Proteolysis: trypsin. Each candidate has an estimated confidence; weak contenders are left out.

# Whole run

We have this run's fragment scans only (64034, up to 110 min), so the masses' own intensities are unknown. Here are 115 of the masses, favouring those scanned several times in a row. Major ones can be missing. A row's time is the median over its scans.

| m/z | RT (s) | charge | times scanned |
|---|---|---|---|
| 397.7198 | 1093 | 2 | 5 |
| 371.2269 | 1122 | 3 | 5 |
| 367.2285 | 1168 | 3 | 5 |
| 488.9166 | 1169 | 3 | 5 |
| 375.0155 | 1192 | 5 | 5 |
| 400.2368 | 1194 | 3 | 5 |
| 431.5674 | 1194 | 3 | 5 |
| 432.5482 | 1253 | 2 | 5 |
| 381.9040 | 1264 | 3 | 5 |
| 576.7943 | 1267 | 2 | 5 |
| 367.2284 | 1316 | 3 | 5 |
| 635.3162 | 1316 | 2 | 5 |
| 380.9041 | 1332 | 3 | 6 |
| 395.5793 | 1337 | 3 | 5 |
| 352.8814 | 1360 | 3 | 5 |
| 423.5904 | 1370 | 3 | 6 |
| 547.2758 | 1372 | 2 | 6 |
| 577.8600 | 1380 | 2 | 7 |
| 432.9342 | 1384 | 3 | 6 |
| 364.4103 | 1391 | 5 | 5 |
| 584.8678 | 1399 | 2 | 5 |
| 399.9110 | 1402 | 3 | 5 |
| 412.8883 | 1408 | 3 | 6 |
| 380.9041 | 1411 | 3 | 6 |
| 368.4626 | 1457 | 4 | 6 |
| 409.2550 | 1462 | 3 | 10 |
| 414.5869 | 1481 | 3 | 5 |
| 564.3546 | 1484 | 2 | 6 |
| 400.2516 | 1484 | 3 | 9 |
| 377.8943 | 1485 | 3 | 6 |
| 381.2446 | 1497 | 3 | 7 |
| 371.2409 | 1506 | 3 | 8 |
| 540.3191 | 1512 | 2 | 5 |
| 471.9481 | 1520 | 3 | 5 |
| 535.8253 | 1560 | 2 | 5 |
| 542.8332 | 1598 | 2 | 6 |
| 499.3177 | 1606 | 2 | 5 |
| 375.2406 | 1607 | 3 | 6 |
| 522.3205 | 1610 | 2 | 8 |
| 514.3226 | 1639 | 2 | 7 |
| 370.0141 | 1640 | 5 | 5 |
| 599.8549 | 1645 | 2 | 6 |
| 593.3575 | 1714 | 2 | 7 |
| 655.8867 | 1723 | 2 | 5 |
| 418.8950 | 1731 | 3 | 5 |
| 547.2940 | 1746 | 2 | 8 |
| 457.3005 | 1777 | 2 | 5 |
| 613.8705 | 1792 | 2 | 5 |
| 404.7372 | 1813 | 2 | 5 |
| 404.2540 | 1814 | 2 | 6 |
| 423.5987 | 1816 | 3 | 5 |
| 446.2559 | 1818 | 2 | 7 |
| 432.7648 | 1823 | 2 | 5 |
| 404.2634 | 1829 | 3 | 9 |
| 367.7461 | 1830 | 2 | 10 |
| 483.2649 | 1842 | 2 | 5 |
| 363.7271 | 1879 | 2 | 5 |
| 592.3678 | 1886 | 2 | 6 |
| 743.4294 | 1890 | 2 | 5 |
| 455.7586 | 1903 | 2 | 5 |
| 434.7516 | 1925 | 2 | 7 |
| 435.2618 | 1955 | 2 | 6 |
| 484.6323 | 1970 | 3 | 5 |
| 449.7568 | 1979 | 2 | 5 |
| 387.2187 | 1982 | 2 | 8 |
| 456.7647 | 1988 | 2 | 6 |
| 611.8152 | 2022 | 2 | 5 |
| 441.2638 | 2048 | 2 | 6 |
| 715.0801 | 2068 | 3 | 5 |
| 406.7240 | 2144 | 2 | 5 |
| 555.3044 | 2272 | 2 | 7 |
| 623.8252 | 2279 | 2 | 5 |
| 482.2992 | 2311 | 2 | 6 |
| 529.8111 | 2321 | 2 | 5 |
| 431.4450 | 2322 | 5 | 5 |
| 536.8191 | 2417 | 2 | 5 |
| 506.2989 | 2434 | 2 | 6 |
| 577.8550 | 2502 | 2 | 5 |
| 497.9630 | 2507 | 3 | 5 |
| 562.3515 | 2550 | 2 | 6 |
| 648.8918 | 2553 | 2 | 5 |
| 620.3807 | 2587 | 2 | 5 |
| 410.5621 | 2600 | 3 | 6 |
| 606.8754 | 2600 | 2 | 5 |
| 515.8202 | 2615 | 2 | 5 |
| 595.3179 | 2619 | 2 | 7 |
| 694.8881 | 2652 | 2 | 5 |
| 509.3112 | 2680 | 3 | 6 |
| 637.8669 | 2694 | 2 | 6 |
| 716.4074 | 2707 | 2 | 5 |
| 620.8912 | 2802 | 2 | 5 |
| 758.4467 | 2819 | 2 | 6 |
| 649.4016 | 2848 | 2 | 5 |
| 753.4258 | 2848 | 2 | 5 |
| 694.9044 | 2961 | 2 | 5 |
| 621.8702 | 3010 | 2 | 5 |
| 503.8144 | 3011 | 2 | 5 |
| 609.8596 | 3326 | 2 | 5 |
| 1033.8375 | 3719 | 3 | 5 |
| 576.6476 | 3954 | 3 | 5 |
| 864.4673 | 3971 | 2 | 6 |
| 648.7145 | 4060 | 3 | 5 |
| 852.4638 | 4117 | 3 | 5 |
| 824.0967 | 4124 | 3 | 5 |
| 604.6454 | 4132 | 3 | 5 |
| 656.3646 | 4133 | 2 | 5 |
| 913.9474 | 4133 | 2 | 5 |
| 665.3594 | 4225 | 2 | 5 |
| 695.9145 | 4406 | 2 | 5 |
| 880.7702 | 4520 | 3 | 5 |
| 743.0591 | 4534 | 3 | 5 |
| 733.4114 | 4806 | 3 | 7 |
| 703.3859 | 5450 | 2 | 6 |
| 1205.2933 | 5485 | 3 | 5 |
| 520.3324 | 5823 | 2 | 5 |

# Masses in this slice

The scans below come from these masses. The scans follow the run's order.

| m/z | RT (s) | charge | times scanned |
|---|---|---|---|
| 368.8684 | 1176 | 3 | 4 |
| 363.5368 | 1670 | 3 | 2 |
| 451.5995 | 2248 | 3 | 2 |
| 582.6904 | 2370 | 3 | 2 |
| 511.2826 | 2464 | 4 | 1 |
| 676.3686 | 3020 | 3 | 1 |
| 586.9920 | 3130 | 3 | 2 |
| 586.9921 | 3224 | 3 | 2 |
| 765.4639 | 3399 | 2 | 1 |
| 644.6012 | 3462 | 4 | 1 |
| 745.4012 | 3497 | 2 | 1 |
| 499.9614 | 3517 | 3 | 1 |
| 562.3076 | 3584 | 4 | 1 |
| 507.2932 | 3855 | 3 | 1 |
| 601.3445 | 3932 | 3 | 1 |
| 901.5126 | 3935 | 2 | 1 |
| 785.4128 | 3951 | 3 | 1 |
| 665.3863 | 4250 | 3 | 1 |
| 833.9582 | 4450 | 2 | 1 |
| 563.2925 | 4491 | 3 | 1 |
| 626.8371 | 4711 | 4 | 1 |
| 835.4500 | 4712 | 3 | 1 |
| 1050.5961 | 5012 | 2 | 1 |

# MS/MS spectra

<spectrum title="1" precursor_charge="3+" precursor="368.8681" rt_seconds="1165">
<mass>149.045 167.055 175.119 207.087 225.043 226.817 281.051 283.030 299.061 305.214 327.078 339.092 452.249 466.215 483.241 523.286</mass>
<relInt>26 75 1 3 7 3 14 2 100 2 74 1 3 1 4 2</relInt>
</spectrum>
Peptide call: [TMTpro]-M[Oxidation]AVNGHR (high, 90%)
Peak identities: 175.119 [y1]; 305.214 [tag ion]; 452.249 [b1]; 466.215 [y4-NH3]; 483.241 [y4]; 523.286 [b2]

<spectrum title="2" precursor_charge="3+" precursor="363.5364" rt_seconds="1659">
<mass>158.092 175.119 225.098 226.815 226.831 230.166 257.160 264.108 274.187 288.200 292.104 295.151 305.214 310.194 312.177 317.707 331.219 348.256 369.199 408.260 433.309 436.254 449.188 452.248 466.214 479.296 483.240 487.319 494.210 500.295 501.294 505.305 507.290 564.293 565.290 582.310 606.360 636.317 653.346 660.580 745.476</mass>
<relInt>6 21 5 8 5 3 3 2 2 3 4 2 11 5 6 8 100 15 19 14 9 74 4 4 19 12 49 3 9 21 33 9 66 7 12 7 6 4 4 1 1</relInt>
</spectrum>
Relative to scan 1, this peptide measures about 16.00 Da lighter. Shared peaks include that scan's y1 and y4. Shifted by that mass: that scan's b1 to 436.254, b2 to 507.290.
Peptide call: [TMTpro]-MAVNGHR (very high, 99%)
Peak identities: 158.092 [y1-NH3]; 175.119 [y1]; 295.151 [y2-NH3]; 305.214 [tag ion]; 312.177 [y2]; 369.199 [y3]; 408.260 [a1]; 436.254 [b1]; 466.214 [y4-NH3]; 479.296 [a2]; 483.240 [y4]; 507.290 [b2]; 582.310 [y5]; 606.360 [b3]; 636.317 [y6-NH3]; 653.346 [y6]

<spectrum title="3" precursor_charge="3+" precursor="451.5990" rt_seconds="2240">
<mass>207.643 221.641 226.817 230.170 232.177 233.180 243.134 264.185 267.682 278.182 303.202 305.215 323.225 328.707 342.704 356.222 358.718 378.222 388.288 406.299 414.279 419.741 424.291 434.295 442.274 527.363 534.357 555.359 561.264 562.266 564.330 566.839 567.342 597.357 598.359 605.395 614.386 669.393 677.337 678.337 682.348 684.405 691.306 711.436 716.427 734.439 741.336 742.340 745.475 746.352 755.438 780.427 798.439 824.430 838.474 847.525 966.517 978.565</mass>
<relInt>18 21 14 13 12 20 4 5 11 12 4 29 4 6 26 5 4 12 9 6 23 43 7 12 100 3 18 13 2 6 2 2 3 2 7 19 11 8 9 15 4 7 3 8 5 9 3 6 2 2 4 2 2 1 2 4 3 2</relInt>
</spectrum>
Peptide call: no confident match

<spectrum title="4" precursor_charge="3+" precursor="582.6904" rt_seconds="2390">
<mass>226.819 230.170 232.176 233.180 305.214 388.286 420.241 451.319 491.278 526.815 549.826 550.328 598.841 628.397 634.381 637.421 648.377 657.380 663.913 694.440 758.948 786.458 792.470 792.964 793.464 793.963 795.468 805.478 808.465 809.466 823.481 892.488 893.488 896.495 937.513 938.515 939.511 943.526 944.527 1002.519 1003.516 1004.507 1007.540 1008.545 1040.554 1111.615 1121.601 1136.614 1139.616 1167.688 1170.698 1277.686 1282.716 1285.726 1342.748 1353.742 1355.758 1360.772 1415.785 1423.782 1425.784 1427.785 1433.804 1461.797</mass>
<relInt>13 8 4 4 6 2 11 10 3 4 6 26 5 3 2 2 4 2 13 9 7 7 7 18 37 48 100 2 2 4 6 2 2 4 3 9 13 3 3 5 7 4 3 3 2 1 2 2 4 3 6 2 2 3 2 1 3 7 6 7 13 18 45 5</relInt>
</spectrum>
Peptide call: [TMTpro]-DAK[TMTpro]EGSVK[TMTpro] (high, 90%)
Peak identities: 305.214 [tag ion]; 420.241 [b1]; 451.319 [y1]; 491.278 [b2]; 526.815 [b4^2+]; 598.841 [b6^2+]; 628.397 [y6^2+]; 637.421 [y3]; 648.377 [b7^2+]; 663.913 [y7^2+]; 694.440 [y4]; 805.478 [y5-H2O]; 823.481 [y5]

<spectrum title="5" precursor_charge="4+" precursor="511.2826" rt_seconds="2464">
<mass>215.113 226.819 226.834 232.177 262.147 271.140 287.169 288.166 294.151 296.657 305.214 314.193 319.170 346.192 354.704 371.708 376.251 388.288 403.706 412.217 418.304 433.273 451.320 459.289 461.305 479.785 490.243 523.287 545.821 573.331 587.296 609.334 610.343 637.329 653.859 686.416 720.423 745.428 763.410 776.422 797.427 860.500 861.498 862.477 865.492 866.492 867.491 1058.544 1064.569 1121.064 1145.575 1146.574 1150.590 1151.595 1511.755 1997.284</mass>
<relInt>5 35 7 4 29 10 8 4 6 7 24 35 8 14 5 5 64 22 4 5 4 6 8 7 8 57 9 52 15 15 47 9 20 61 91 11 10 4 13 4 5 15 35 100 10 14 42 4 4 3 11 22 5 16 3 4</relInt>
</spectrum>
Peptide call: [TMTpro]-AM[Oxidation]NVSEAK[TMTpro]PM[Oxidation]APR (high, 90%) or [TMTpro]-AM[Oxidation]NVSEAK[TMTpro]PMAP[Oxidation]R (very low, 10%)
Same sequence; the site is what is uncertain.
Peak identities, taking the likeliest candidate: 294.151 [y5^2+]; 305.214 [tag ion]; 376.251 [b1]; 459.289 [b2-CH4SO]; 490.243 [y4]; 523.287 [b2]; 545.821 [y7^2+]; 573.331 [b3-CH4SO]; 587.296 [y5]; 609.334 [a3]; 610.343 [y8^2+]; 637.329 [b3]; 653.859 [y9^2+]; 720.423 [int(SEAK[TMTpro])]

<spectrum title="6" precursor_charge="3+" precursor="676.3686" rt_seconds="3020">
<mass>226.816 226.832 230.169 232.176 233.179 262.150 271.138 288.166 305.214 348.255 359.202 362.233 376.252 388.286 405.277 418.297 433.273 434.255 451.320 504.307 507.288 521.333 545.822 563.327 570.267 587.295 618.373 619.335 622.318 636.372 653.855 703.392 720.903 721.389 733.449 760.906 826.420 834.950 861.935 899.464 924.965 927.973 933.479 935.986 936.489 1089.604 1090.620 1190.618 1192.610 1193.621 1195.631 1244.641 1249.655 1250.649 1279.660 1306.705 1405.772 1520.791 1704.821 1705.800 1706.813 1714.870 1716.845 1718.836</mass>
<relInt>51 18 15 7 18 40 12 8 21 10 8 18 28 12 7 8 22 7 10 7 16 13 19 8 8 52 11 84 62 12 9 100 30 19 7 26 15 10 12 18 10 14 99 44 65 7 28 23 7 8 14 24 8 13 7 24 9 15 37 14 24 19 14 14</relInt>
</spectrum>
Against scan 5, this peptide measures about 15.02 Da lighter. Recurring here: scan 5's b1, y5, y7^2+ and y9^2+. Moved by the same mass: scan 5's b3 to 622.318.
Peptide call: [TMTpro]-AMN[Deamidated]VSEAK[TMTpro]PMAP[Oxidation]R (very high, 99%)
Peak identities: 271.138 [y2-NH3]; 288.166 [y2]; 305.214 [tag ion]; 348.255 [a1]; 359.202 [y3]; 376.252 [b1]; 507.288 [b2]; 545.822 [y7^2+]; 570.267 [y5-NH3]; 587.295 [y5]; 622.318 [b3]; 653.855 [y9^2+]; 703.392 [y10^2+]; 720.903 [b8^2+]; 721.389 [b4]; 760.906 [y11^2+]; 826.420 [y12^2+]; 834.950 [b10^2+]; 1090.620 [y7]; 1306.705 [y9]; 1405.772 [y10]; 1520.791 [y11]

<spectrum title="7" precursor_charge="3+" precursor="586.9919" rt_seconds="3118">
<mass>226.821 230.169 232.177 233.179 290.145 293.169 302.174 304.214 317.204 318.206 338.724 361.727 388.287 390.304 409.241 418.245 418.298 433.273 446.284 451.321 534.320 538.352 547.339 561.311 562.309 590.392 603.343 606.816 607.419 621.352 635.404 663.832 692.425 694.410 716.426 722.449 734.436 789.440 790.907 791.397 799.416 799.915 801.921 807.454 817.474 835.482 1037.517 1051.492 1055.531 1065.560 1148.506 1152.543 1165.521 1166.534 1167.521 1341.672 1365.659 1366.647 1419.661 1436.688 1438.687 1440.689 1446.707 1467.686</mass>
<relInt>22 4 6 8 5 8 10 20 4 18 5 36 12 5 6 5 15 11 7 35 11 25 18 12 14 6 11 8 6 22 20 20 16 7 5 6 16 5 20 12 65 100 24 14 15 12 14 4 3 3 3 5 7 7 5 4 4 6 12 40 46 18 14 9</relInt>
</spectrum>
Peptide call: [TMTpro]-LEFNNDN[Deamidated]RK[TMTpro] (very high, 99%)
Peak identities: 304.214 [y2^2+]; 361.727 [y3^2+]; 390.304 [a1]; 418.298 [b1]; 451.321 [y1]; 547.339 [b2]; 590.392 [y2-NH3]; 606.816 [y7^2+]; 607.419 [y2]; 694.410 [b3]; 722.449 [y3]; 1037.517 [b6]; 1065.560 [y6]; 1152.543 [b7]; 1341.672 [y8]

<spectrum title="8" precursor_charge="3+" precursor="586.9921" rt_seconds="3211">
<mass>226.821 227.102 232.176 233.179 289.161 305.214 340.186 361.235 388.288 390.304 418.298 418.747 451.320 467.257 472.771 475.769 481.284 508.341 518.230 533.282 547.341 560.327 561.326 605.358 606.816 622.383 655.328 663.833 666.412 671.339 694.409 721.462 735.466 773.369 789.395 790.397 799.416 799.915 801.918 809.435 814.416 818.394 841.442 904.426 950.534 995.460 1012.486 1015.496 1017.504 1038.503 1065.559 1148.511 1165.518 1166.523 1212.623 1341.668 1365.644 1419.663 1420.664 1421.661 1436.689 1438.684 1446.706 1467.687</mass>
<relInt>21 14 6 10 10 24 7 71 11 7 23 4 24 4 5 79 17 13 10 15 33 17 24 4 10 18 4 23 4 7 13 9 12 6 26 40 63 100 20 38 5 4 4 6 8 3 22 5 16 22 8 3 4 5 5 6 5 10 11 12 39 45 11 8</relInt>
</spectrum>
Same precursor as scan 7, but 2 min later. A modification may sit on another residue here, which would move the fragments between the two sites. The peaks in common include scan 7's b1, b2, b3, y1, y6, y7^2+ and y8.
Peptide call: [TMTpro]-LEFN[Deamidated]NDNRK[TMTpro] (very high, 99%)
Peak identities: 305.214 [tag ion]; 361.235 [y3^2+]; 390.304 [a1]; 418.298 [b1]; 418.747 [y4^2+]; 451.320 [y1]; 467.257 [y5-NH3^2+]; 475.769 [y5^2+]; 533.282 [y6^2+]; 547.341 [b2]; 606.816 [y7^2+]; 666.412 [a3]; 671.339 [y8^2+]; 694.409 [b3]; 721.462 [y3]; 809.435 [b4]; 950.534 [y5]; 1038.503 [b6]; 1065.559 [y6]; 1212.623 [y7]; 1341.668 [y8]

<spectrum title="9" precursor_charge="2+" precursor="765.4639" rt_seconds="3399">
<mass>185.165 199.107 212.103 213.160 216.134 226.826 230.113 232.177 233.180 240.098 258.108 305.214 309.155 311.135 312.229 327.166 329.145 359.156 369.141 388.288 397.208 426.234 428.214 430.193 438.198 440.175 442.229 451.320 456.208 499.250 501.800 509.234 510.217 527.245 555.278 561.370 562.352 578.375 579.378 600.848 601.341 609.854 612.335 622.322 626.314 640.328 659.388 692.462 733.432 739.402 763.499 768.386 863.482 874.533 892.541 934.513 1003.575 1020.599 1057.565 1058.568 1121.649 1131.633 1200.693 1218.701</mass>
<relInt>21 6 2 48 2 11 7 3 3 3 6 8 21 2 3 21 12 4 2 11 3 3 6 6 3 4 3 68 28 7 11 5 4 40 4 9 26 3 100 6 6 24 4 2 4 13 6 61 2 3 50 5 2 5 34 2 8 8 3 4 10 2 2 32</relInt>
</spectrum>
Peptide call: VLVPTQEAIQK[TMTpro] (very high, 99%)
Peak identities: 185.165 [a2]; 199.107 [int(PT)]; 212.103 [int(TQ-H2O)]; 213.160 [b2]; 230.113 [int(TQ)]; 240.098 [int(QE-H2O)]; 258.108 [int(QE)]; 305.214 [tag ion]; 309.155 [int(PTQ-H2O)]; 311.135 [int(QEA-H2O)]; 312.229 [b3]; 327.166 [int(PTQ)]; 329.145 [int(QEA)]; 359.156 [int(TQE)]; 426.234 [int(VPTQ)]; 430.193 [int(TQEA)]; 442.229 [int(QEAI)]; 451.320 [y1]; 456.208 [int(PTQE)]; 501.800 [y6-H2O^2+]; 527.245 [int(PTQEA)]; 561.370 [y2-H2O]; 562.352 [y2-NH3]; 579.378 [y2]; 600.848 [y8-H2O^2+]; 601.341 [y8-NH3^2+]; 609.854 [y8^2+]; 640.328 [int(PTQEAI)]; 659.388 [y9^2+]; 692.462 [y3]; 763.499 [y4]; 874.533 [y5-H2O]; 892.541 [y5]; 1003.575 [y6-NH3]; 1020.599 [y6]; 1121.649 [y7]; 1200.693 [y8-H2O]; 1218.701 [y8]

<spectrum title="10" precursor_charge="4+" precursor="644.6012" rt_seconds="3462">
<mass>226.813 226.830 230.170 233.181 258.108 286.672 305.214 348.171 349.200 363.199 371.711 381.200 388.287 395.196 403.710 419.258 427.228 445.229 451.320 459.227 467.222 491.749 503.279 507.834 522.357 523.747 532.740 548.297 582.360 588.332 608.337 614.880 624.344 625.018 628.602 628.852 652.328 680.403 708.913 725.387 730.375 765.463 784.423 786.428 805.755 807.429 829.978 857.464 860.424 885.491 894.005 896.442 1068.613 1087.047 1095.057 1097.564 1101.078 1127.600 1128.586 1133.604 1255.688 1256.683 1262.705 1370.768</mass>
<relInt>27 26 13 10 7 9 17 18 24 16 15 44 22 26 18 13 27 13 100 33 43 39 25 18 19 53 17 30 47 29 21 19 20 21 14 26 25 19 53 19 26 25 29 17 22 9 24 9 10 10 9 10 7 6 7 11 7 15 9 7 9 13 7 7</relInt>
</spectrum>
Peptide call: [TMTpro]-EM[Oxidation]AHQELGMDVMK[TMTpro]K[TMTpro] (high, 95%)
Peak identities: 305.214 [tag ion]; 395.196 [b4^2+]; 451.320 [y1]; 459.227 [b5^2+]; 507.834 [y3^2+]; 523.747 [b6^2+]; 588.332 [b3-CH4SO]; 614.880 [y5^2+]; 628.602 [precursor-CH4SO^4+]; 628.852 [precursor-CH4SO^4+ isotope]; 652.328 [b3]; 680.403 [y6^2+]; 708.913 [y7^2+]; 725.387 [b4-CH4SO]; 829.978 [y9^2+]; 885.491 [y10-NH3^2+]; 894.005 [y10^2+]

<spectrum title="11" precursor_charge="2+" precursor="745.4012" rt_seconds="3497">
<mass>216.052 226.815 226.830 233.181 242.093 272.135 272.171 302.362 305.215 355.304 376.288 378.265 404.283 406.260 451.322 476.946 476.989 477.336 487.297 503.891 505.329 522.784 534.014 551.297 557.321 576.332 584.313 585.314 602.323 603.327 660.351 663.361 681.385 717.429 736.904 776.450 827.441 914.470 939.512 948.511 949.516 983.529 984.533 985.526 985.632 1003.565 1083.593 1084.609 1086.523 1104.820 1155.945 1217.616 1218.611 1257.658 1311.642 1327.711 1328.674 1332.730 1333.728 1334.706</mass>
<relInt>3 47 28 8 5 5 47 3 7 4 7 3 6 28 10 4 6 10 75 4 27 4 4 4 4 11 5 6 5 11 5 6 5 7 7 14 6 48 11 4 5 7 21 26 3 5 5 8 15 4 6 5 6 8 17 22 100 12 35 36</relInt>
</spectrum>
Peptide call: [TMTpro]-VGDSIYYVNR (very high, 99%)
Peak identities: 272.135 [y2-NH3]; 305.215 [tag ion]; 376.288 [a1]; 404.283 [b1]; 551.297 [y4]; 576.332 [b3]; 663.361 [b4]; 776.450 [b5]; 827.441 [y6]; 914.470 [y7]; 939.512 [b6]; 1086.523 [y9]

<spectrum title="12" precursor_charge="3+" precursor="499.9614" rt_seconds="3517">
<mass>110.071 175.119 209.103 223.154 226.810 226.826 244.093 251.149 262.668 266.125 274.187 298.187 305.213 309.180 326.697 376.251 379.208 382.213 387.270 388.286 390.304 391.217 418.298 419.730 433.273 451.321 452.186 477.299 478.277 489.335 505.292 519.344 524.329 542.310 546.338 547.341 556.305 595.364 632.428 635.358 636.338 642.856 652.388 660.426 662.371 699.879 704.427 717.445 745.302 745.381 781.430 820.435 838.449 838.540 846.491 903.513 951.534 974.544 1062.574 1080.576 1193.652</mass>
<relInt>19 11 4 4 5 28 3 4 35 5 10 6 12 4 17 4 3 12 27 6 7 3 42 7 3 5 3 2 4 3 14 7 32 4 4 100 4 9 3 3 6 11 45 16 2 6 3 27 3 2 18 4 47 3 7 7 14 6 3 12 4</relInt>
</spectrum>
Peptide call: [TMTpro]-LELGQ[Deamidated]GAHIVR (very high, 99%)
Peak identities: 110.071 [imm(H)]; 175.119 [y1]; 209.103 [int(AH)]; 223.154 [int(HI-CO)]; 244.093 [int(GQ[Deamidated]G)]; 251.149 [int(HI)]; 262.668 [y4^2+]; 266.125 [int(GAH)]; 274.187 [y2]; 298.187 [y5^2+]; 305.213 [tag ion]; 326.697 [y6^2+]; 379.208 [int(GAHI)]; 387.270 [y3]; 390.304 [a1]; 391.217 [y7^2+]; 418.298 [b1]; 419.730 [y8^2+]; 519.344 [a2]; 524.329 [y4]; 547.341 [b2]; 556.305 [b8^2+]; 595.364 [y5]; 632.428 [a3]; 635.358 [y6-NH3]; 652.388 [y6]; 660.426 [b3]; 717.445 [b4]; 781.430 [y7]; 838.449 [y8]; 846.491 [b5]; 903.513 [b6]; 951.534 [y9]; 974.544 [b7]; 1062.574 [y10-H2O]; 1080.576 [y10]

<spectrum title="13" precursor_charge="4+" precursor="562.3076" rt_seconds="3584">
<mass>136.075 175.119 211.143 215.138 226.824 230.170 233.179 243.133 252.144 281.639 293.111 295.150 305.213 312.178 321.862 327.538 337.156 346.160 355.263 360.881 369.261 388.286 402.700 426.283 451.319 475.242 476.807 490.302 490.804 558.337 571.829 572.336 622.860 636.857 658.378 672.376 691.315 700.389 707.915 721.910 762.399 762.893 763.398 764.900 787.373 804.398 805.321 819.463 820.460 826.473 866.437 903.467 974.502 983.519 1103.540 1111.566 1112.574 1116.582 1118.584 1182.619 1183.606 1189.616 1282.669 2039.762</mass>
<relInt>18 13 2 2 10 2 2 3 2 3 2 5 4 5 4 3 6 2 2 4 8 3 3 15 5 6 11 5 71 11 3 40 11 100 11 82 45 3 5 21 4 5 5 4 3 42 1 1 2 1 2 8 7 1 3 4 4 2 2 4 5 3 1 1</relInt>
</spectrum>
Peptide call: [TMTpro]-K[TMTpro]NEYEAVLESYHR (very high, 99%)
Peak identities: 136.075 [imm(Y)]; 175.119 [y1]; 215.138 [int(LE-CO)]; 243.133 [int(LE)]; 281.639 [y4^2+]; 293.111 [int(EY)]; 295.150 [y2-NH3]; 305.213 [tag ion]; 312.178 [y2]; 337.156 [y5-H2O^2+]; 346.160 [y5^2+]; 369.261 [b1^2+]; 402.700 [y6^2+]; 426.283 [b2^2+]; 475.242 [y3]; 490.804 [b3^2+]; 572.336 [b4^2+]; 636.857 [b5^2+]; 672.376 [b6^2+]; 691.315 [y5]; 721.910 [b7^2+]; 787.373 [y6-NH3]; 804.398 [y6]; 903.467 [y7]; 974.502 [y8]; 1103.540 [y9]

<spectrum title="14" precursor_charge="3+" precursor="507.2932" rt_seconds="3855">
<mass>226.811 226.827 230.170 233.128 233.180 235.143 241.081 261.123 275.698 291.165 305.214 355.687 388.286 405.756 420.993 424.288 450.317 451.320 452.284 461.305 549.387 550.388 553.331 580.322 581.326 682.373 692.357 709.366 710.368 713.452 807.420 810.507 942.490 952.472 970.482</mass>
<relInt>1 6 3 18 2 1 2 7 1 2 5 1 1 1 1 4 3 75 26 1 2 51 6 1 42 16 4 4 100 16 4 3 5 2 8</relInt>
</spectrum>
Peptide call: [TMTpro]-FEEPYVK[TMTpro] (very high, 99%)
Peak identities: 233.128 [int(PY-CO)]; 261.123 [int(PY)]; 275.698 [y2^2+]; 305.214 [tag ion]; 405.756 [y4^2+]; 424.288 [a1]; 451.320 [y1]; 452.284 [b1]; 550.388 [y2]; 553.331 [a2]; 581.326 [b2]; 682.373 [a3]; 692.357 [b3-H2O]; 710.368 [b3]; 713.452 [y3]; 807.420 [b4]; 810.507 [y4]; 942.490 [a5]; 952.472 [b5-H2O]; 970.482 [b5]

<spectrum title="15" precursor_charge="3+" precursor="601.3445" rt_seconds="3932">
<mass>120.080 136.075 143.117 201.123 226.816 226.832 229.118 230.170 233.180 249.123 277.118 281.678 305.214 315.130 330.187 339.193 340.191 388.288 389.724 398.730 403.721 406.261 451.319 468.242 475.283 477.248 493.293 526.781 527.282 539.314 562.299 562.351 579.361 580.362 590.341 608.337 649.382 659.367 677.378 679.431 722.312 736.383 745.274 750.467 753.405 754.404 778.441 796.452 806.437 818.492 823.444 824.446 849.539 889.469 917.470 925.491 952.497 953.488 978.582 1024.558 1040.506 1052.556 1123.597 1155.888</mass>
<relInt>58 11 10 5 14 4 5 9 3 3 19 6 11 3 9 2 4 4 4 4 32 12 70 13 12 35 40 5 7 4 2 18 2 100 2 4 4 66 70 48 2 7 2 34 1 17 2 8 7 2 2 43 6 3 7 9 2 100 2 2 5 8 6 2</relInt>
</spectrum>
Peptide call: [TMTpro]-TSPSFEVAVEK[TMTpro] (very high, 99%)
Peak identities: 120.080 [imm(F)]; 201.123 [int(EV-CO)]; 229.118 [int(EV)]; 249.123 [int(FE-CO)]; 277.118 [int(FE)]; 281.678 [y2-H2O^2+]; 305.214 [tag ion]; 406.261 [b1]; 451.319 [y1]; 475.283 [b2-H2O]; 493.293 [b2]; 562.351 [a3]; 580.362 [y2]; 590.341 [b3]; 649.382 [a4]; 659.367 [b4-H2O]; 677.378 [b4]; 679.431 [y3]; 750.467 [y4]; 796.452 [a5]; 806.437 [b5-H2O]; 824.446 [b5]; 849.539 [y5]; 925.491 [a6]; 953.488 [b6]; 978.582 [y6]; 1024.558 [a7]; 1052.556 [b7]; 1123.597 [b8]

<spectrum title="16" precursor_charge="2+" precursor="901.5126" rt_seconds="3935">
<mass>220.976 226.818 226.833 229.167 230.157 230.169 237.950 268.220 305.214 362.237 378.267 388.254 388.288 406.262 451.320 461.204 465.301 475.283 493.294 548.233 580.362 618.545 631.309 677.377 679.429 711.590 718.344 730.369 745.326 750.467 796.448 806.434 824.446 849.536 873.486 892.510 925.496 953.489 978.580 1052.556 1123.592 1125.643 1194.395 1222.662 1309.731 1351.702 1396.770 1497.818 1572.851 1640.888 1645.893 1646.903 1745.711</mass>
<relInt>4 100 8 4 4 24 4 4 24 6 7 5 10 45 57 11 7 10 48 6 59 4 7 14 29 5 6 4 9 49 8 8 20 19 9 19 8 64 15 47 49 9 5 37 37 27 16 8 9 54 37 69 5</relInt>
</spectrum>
Same neutral mass as scan 15, in a different charge state and at about the same time. The peaks in common include that scan's b7, b8, y1, y2, y3, y4, y5 and y6.
Peptide call: [TMTpro]-TSPSFEVAVEK[TMTpro] (very high, 99%)
Peak identities: 305.214 [tag ion]; 378.267 [a1]; 406.262 [b1]; 451.320 [y1]; 461.204 [int(PSFE)]; 465.301 [a2]; 475.283 [b2-H2O]; 493.294 [b2]; 580.362 [y2]; 631.309 [int(PSFEVA)]; 677.377 [b4]; 679.429 [y3]; 750.467 [y4]; 796.448 [a5]; 806.434 [b5-H2O]; 824.446 [b5]; 849.536 [y5]; 892.510 [precursor-H2O^2+]; 925.496 [a6]; 953.489 [b6]; 978.580 [y6]; 1052.556 [b7]; 1123.592 [b8]; 1125.643 [y7]; 1222.662 [b9]; 1309.731 [y9]; 1351.702 [b10]; 1396.770 [y10]

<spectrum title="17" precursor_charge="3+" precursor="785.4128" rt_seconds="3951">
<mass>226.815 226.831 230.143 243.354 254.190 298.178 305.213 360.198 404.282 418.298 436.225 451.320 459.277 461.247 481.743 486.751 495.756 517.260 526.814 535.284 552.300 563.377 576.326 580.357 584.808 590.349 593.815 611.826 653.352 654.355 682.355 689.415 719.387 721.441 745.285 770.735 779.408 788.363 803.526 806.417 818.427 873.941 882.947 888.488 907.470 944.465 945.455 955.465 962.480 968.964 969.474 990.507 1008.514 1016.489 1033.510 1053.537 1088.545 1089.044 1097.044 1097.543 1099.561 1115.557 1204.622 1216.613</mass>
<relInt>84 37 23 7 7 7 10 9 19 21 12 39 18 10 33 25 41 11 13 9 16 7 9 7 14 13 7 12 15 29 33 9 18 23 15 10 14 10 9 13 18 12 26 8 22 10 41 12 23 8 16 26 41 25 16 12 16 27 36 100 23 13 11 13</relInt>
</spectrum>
Peptide call: [TMTpro]-IGDESTTITVAPFGSDQRR (very high, 99%)
Peak identities: 230.143 [y3^2+]; 305.213 [tag ion]; 418.298 [b1]; 459.277 [y3]; 481.743 [y8^2+]; 517.260 [y9^2+]; 590.349 [b3]; 719.387 [b4]; 779.408 [precursor-H2O^3+]; 806.417 [b5]; 818.427 [y15^2+]; 873.941 [y16-H2O^2+]; 882.947 [y16^2+]; 907.470 [b6]; 944.465 [y8-H2O]; 945.455 [y8-NH3]; 962.480 [y8]; 968.964 [y18^2+]; 969.474 [y18^2+ isotope]; 990.507 [b7-H2O]; 1008.514 [b7]; 1016.489 [y9-NH3]; 1033.510 [y9]; 1115.557 [y10-NH3]; 1204.622 [b9-H2O]; 1216.613 [y11-NH3]

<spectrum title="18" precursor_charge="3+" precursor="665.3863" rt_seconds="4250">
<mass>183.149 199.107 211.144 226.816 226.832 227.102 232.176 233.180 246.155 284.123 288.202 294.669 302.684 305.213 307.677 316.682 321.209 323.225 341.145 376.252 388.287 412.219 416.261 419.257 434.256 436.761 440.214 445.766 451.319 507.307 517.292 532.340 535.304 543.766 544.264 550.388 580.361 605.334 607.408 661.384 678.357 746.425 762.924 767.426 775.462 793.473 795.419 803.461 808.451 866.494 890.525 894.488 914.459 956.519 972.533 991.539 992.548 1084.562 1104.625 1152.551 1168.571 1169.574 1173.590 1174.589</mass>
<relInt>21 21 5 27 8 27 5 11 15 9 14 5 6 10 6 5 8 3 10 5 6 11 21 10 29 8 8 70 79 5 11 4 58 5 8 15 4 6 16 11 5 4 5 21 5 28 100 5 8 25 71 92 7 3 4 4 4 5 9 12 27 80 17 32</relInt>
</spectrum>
Peptide call: [TMTpro]-ETPYVPIPEGGVK[TMTpro] (very high, 99%)
Peak identities: 183.149 [int(PI-CO)]; 199.107 [int(TP)]; 211.144 [int(PI)]; 227.102 [int(PE)]; 284.123 [int(PEG)]; 305.213 [tag ion]; 341.145 [int(PEGG)]; 434.256 [b1]; 436.761 [y6-H2O^2+]; 440.214 [int(PEGGV)]; 445.766 [y6^2+]; 451.319 [y1]; 507.307 [a2]; 517.292 [b2-H2O]; 535.304 [b2]; 550.388 [y2]; 607.408 [y3]; 767.426 [a4]; 775.462 [y5-H2O]; 793.473 [y5]; 795.419 [b4]; 866.494 [a5]; 890.525 [y6]; 894.488 [b5]; 991.539 [b6]; 992.548 [b6 isotope]; 1104.625 [b7]

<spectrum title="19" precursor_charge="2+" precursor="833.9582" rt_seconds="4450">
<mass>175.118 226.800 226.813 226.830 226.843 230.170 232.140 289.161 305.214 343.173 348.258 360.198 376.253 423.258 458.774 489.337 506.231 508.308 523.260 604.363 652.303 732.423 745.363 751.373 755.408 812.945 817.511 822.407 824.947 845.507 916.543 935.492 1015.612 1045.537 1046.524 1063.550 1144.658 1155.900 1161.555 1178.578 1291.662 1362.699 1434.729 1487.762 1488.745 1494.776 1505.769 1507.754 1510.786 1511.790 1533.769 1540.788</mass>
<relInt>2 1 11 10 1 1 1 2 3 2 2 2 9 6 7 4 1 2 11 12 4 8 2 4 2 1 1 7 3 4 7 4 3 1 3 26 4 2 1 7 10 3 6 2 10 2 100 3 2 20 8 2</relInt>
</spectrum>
Peptide call: [TMTpro]-ALDQLAVEYAGGR (very high, 99%)
Peak identities: 175.118 [y1]; 232.140 [y2]; 289.161 [y3]; 305.214 [tag ion]; 343.173 [y4-NH3]; 348.258 [a1]; 360.198 [y4]; 376.253 [b1]; 489.337 [b2]; 506.231 [y5-NH3]; 523.260 [y5]; 604.363 [b3]; 652.303 [y6]; 732.423 [b4]; 751.373 [y7]; 817.511 [a5]; 822.407 [y8]; 824.947 [precursor-H2O^2+]; 845.507 [b5]; 916.543 [b6]; 935.492 [y9]; 1015.612 [b7]; 1045.537 [y10-H2O]; 1046.524 [y10-NH3]; 1063.550 [y10]; 1144.658 [b8]; 1161.555 [y11-NH3]; 1178.578 [y11]; 1291.662 [y12]

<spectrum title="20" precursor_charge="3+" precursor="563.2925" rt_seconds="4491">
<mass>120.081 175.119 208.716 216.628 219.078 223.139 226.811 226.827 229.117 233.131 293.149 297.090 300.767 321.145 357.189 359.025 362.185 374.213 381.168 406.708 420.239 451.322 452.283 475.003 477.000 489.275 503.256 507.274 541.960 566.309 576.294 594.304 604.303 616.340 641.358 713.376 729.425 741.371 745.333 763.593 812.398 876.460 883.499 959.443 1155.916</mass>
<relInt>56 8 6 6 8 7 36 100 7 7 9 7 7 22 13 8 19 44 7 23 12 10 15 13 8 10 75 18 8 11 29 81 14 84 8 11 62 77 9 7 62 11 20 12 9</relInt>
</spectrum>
Peptide call: [TMTpro]-DSSFAM[Oxidation]LLEAQR (very high, 99%)
Peak identities: 120.081 [imm(F)]; 175.119 [y1]; 219.078 [int(AM[Oxidation])]; 357.189 [y3-NH3]; 374.213 [y3]; 420.239 [b1]; 503.256 [y4]; 507.274 [b2]; 541.960 [precursor-CH4SO^3+]; 566.309 [a3]; 576.294 [b3-H2O]; 594.304 [b3]; 616.340 [y5]; 713.376 [a4]; 729.425 [y6]; 741.371 [b4]; 812.398 [b5]; 876.460 [y7]; 883.499 [y8-CH4SO]; 959.443 [b6]

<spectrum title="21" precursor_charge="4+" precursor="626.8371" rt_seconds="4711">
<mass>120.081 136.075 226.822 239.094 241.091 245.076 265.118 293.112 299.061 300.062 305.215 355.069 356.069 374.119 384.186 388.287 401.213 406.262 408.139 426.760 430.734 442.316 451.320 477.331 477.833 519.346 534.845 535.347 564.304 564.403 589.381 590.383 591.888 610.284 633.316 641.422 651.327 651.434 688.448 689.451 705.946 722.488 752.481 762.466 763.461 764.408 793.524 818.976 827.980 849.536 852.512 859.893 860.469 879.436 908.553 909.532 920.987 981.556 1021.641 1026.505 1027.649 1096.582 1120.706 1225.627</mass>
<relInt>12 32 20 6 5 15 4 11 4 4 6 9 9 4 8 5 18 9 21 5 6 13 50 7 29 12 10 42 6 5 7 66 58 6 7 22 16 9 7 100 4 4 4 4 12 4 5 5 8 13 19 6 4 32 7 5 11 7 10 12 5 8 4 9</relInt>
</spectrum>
Peptide call: [TMTpro]-DGSSIDFVQSDSLPTSLK[TMTpro] (very high, 99%)
Peak identities: 120.081 [imm(F)]; 305.215 [tag ion]; 451.320 [y1]; 564.403 [y2]; 633.316 [b4-H2O]; 651.327 [b4]; 651.434 [y3]; 752.481 [y4]; 764.408 [b5]; 849.536 [y5]; 879.436 [b6]; 1026.505 [b7]

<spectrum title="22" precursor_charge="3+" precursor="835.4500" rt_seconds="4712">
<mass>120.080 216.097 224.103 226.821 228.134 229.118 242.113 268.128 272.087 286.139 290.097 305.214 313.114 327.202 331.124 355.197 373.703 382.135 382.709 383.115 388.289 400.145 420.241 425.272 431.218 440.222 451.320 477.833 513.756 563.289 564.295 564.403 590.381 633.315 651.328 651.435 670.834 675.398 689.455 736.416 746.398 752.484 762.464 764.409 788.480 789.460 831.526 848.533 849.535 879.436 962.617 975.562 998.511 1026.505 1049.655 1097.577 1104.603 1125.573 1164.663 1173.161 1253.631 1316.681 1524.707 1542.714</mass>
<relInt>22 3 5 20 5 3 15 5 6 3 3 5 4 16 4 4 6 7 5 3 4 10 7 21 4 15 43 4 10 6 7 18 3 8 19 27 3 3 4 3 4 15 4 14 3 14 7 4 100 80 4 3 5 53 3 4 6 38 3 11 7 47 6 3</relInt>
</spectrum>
Same neutral mass as scan 21, at another charge and at about the same time. Recurring here: that scan's b5, b6, b7, y1, y2, y3, y4 and y5.
Peptide call: [TMTpro]-DGSSIDFVQSDSLPTSLK[TMTpro] (very high, 99%)
Peak identities: 120.080 [imm(F)]; 216.097 [int(QS)]; 228.134 [int(VQ)]; 229.118 [int(ID)]; 268.128 [int(PTS-H2O)]; 272.087 [int(SDS-H2O)]; 286.139 [int(PTS)]; 290.097 [int(SDS)]; 305.214 [tag ion]; 313.114 [int(QSD-H2O)]; 331.124 [int(QSD)]; 420.241 [b1]; 425.272 [y5^2+]; 451.320 [y1]; 564.295 [b3]; 564.403 [y2]; 633.315 [b4-H2O]; 651.328 [b4]; 651.435 [y3]; 736.416 [a5]; 746.398 [b5-H2O]; 752.484 [y4]; 764.409 [b5]; 831.526 [y5-H2O]; 849.535 [y5]; 879.436 [b6]; 962.617 [y6]; 998.511 [a7]; 1026.505 [b7]; 1049.655 [y7]; 1097.577 [a8]; 1125.573 [b8]; 1253.631 [b9]; 1524.707 [b12-H2O]; 1542.714 [b12]

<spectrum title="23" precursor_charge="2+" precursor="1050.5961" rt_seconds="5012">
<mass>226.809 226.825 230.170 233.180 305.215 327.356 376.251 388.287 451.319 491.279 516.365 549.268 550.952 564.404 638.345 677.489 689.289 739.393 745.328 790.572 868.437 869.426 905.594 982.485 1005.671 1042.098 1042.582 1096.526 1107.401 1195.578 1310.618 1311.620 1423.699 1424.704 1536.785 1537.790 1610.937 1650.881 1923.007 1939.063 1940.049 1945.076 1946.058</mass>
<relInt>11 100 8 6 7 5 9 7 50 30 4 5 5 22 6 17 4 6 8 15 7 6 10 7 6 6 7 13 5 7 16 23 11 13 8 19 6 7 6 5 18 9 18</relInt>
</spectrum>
Peptide call: [TMTpro]-ADFTENNVDLLLK[TMTpro] (very high, 99%)
Peak identities: 305.215 [tag ion]; 376.251 [b1]; 451.319 [y1]; 491.279 [b2]; 564.404 [y2]; 638.345 [b3]; 677.489 [y3]; 739.393 [b4]; 790.572 [y4]; 868.437 [b5]; 905.594 [y5]; 982.485 [b6]; 1096.526 [b7]; 1310.618 [b9]; 1311.620 [b9 isotope]; 1423.699 [b10]; 1424.704 [b10 isotope]; 1536.785 [b11]

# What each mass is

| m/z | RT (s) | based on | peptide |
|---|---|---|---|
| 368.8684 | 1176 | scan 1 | [TMTpro]-M[Oxidation]AVNGHR |
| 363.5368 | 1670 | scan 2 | [TMTpro]-MAVNGHR |
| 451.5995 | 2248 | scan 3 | not assigned |
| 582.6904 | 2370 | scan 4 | [TMTpro]-DAK[TMTpro]EGSVK[TMTpro] |
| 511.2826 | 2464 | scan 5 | [TMTpro]-AM[Oxidation]NVSEAK[TMTpro]PM[Oxidation]APR (site uncertain) |
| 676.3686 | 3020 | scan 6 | [TMTpro]-AMN[Deamidated]VSEAK[TMTpro]PMAP[Oxidation]R |
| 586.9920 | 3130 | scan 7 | [TMTpro]-LEFNNDN[Deamidated]RK[TMTpro] |
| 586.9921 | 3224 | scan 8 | [TMTpro]-LEFN[Deamidated]NDNRK[TMTpro] |
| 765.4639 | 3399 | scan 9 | VLVPTQEAIQK[TMTpro] |
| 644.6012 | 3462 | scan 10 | [TMTpro]-EM[Oxidation]AHQELGMDVMK[TMTpro]K[TMTpro] |
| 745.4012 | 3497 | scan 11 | [TMTpro]-VGDSIYYVNR |
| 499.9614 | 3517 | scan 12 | [TMTpro]-LELGQ[Deamidated]GAHIVR |
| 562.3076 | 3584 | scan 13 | [TMTpro]-K[TMTpro]NEYEAVLESYHR |
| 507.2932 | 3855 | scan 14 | [TMTpro]-FEEPYVK[TMTpro] |
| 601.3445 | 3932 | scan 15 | [TMTpro]-TSPSFEVAVEK[TMTpro] |
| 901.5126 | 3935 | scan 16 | [TMTpro]-TSPSFEVAVEK[TMTpro] |
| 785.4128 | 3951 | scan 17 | [TMTpro]-IGDESTTITVAPFGSDQRR |
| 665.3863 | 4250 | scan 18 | [TMTpro]-ETPYVPIPEGGVK[TMTpro] |
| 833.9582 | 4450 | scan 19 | [TMTpro]-ALDQLAVEYAGGR |
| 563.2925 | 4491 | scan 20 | [TMTpro]-DSSFAM[Oxidation]LLEAQR |
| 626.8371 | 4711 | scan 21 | [TMTpro]-DGSSIDFVQSDSLPTSLK[TMTpro] |
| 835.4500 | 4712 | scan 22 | [TMTpro]-DGSSIDFVQSDSLPTSLK[TMTpro] |
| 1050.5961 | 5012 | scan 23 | [TMTpro]-ADFTENNVDLLLK[TMTpro] |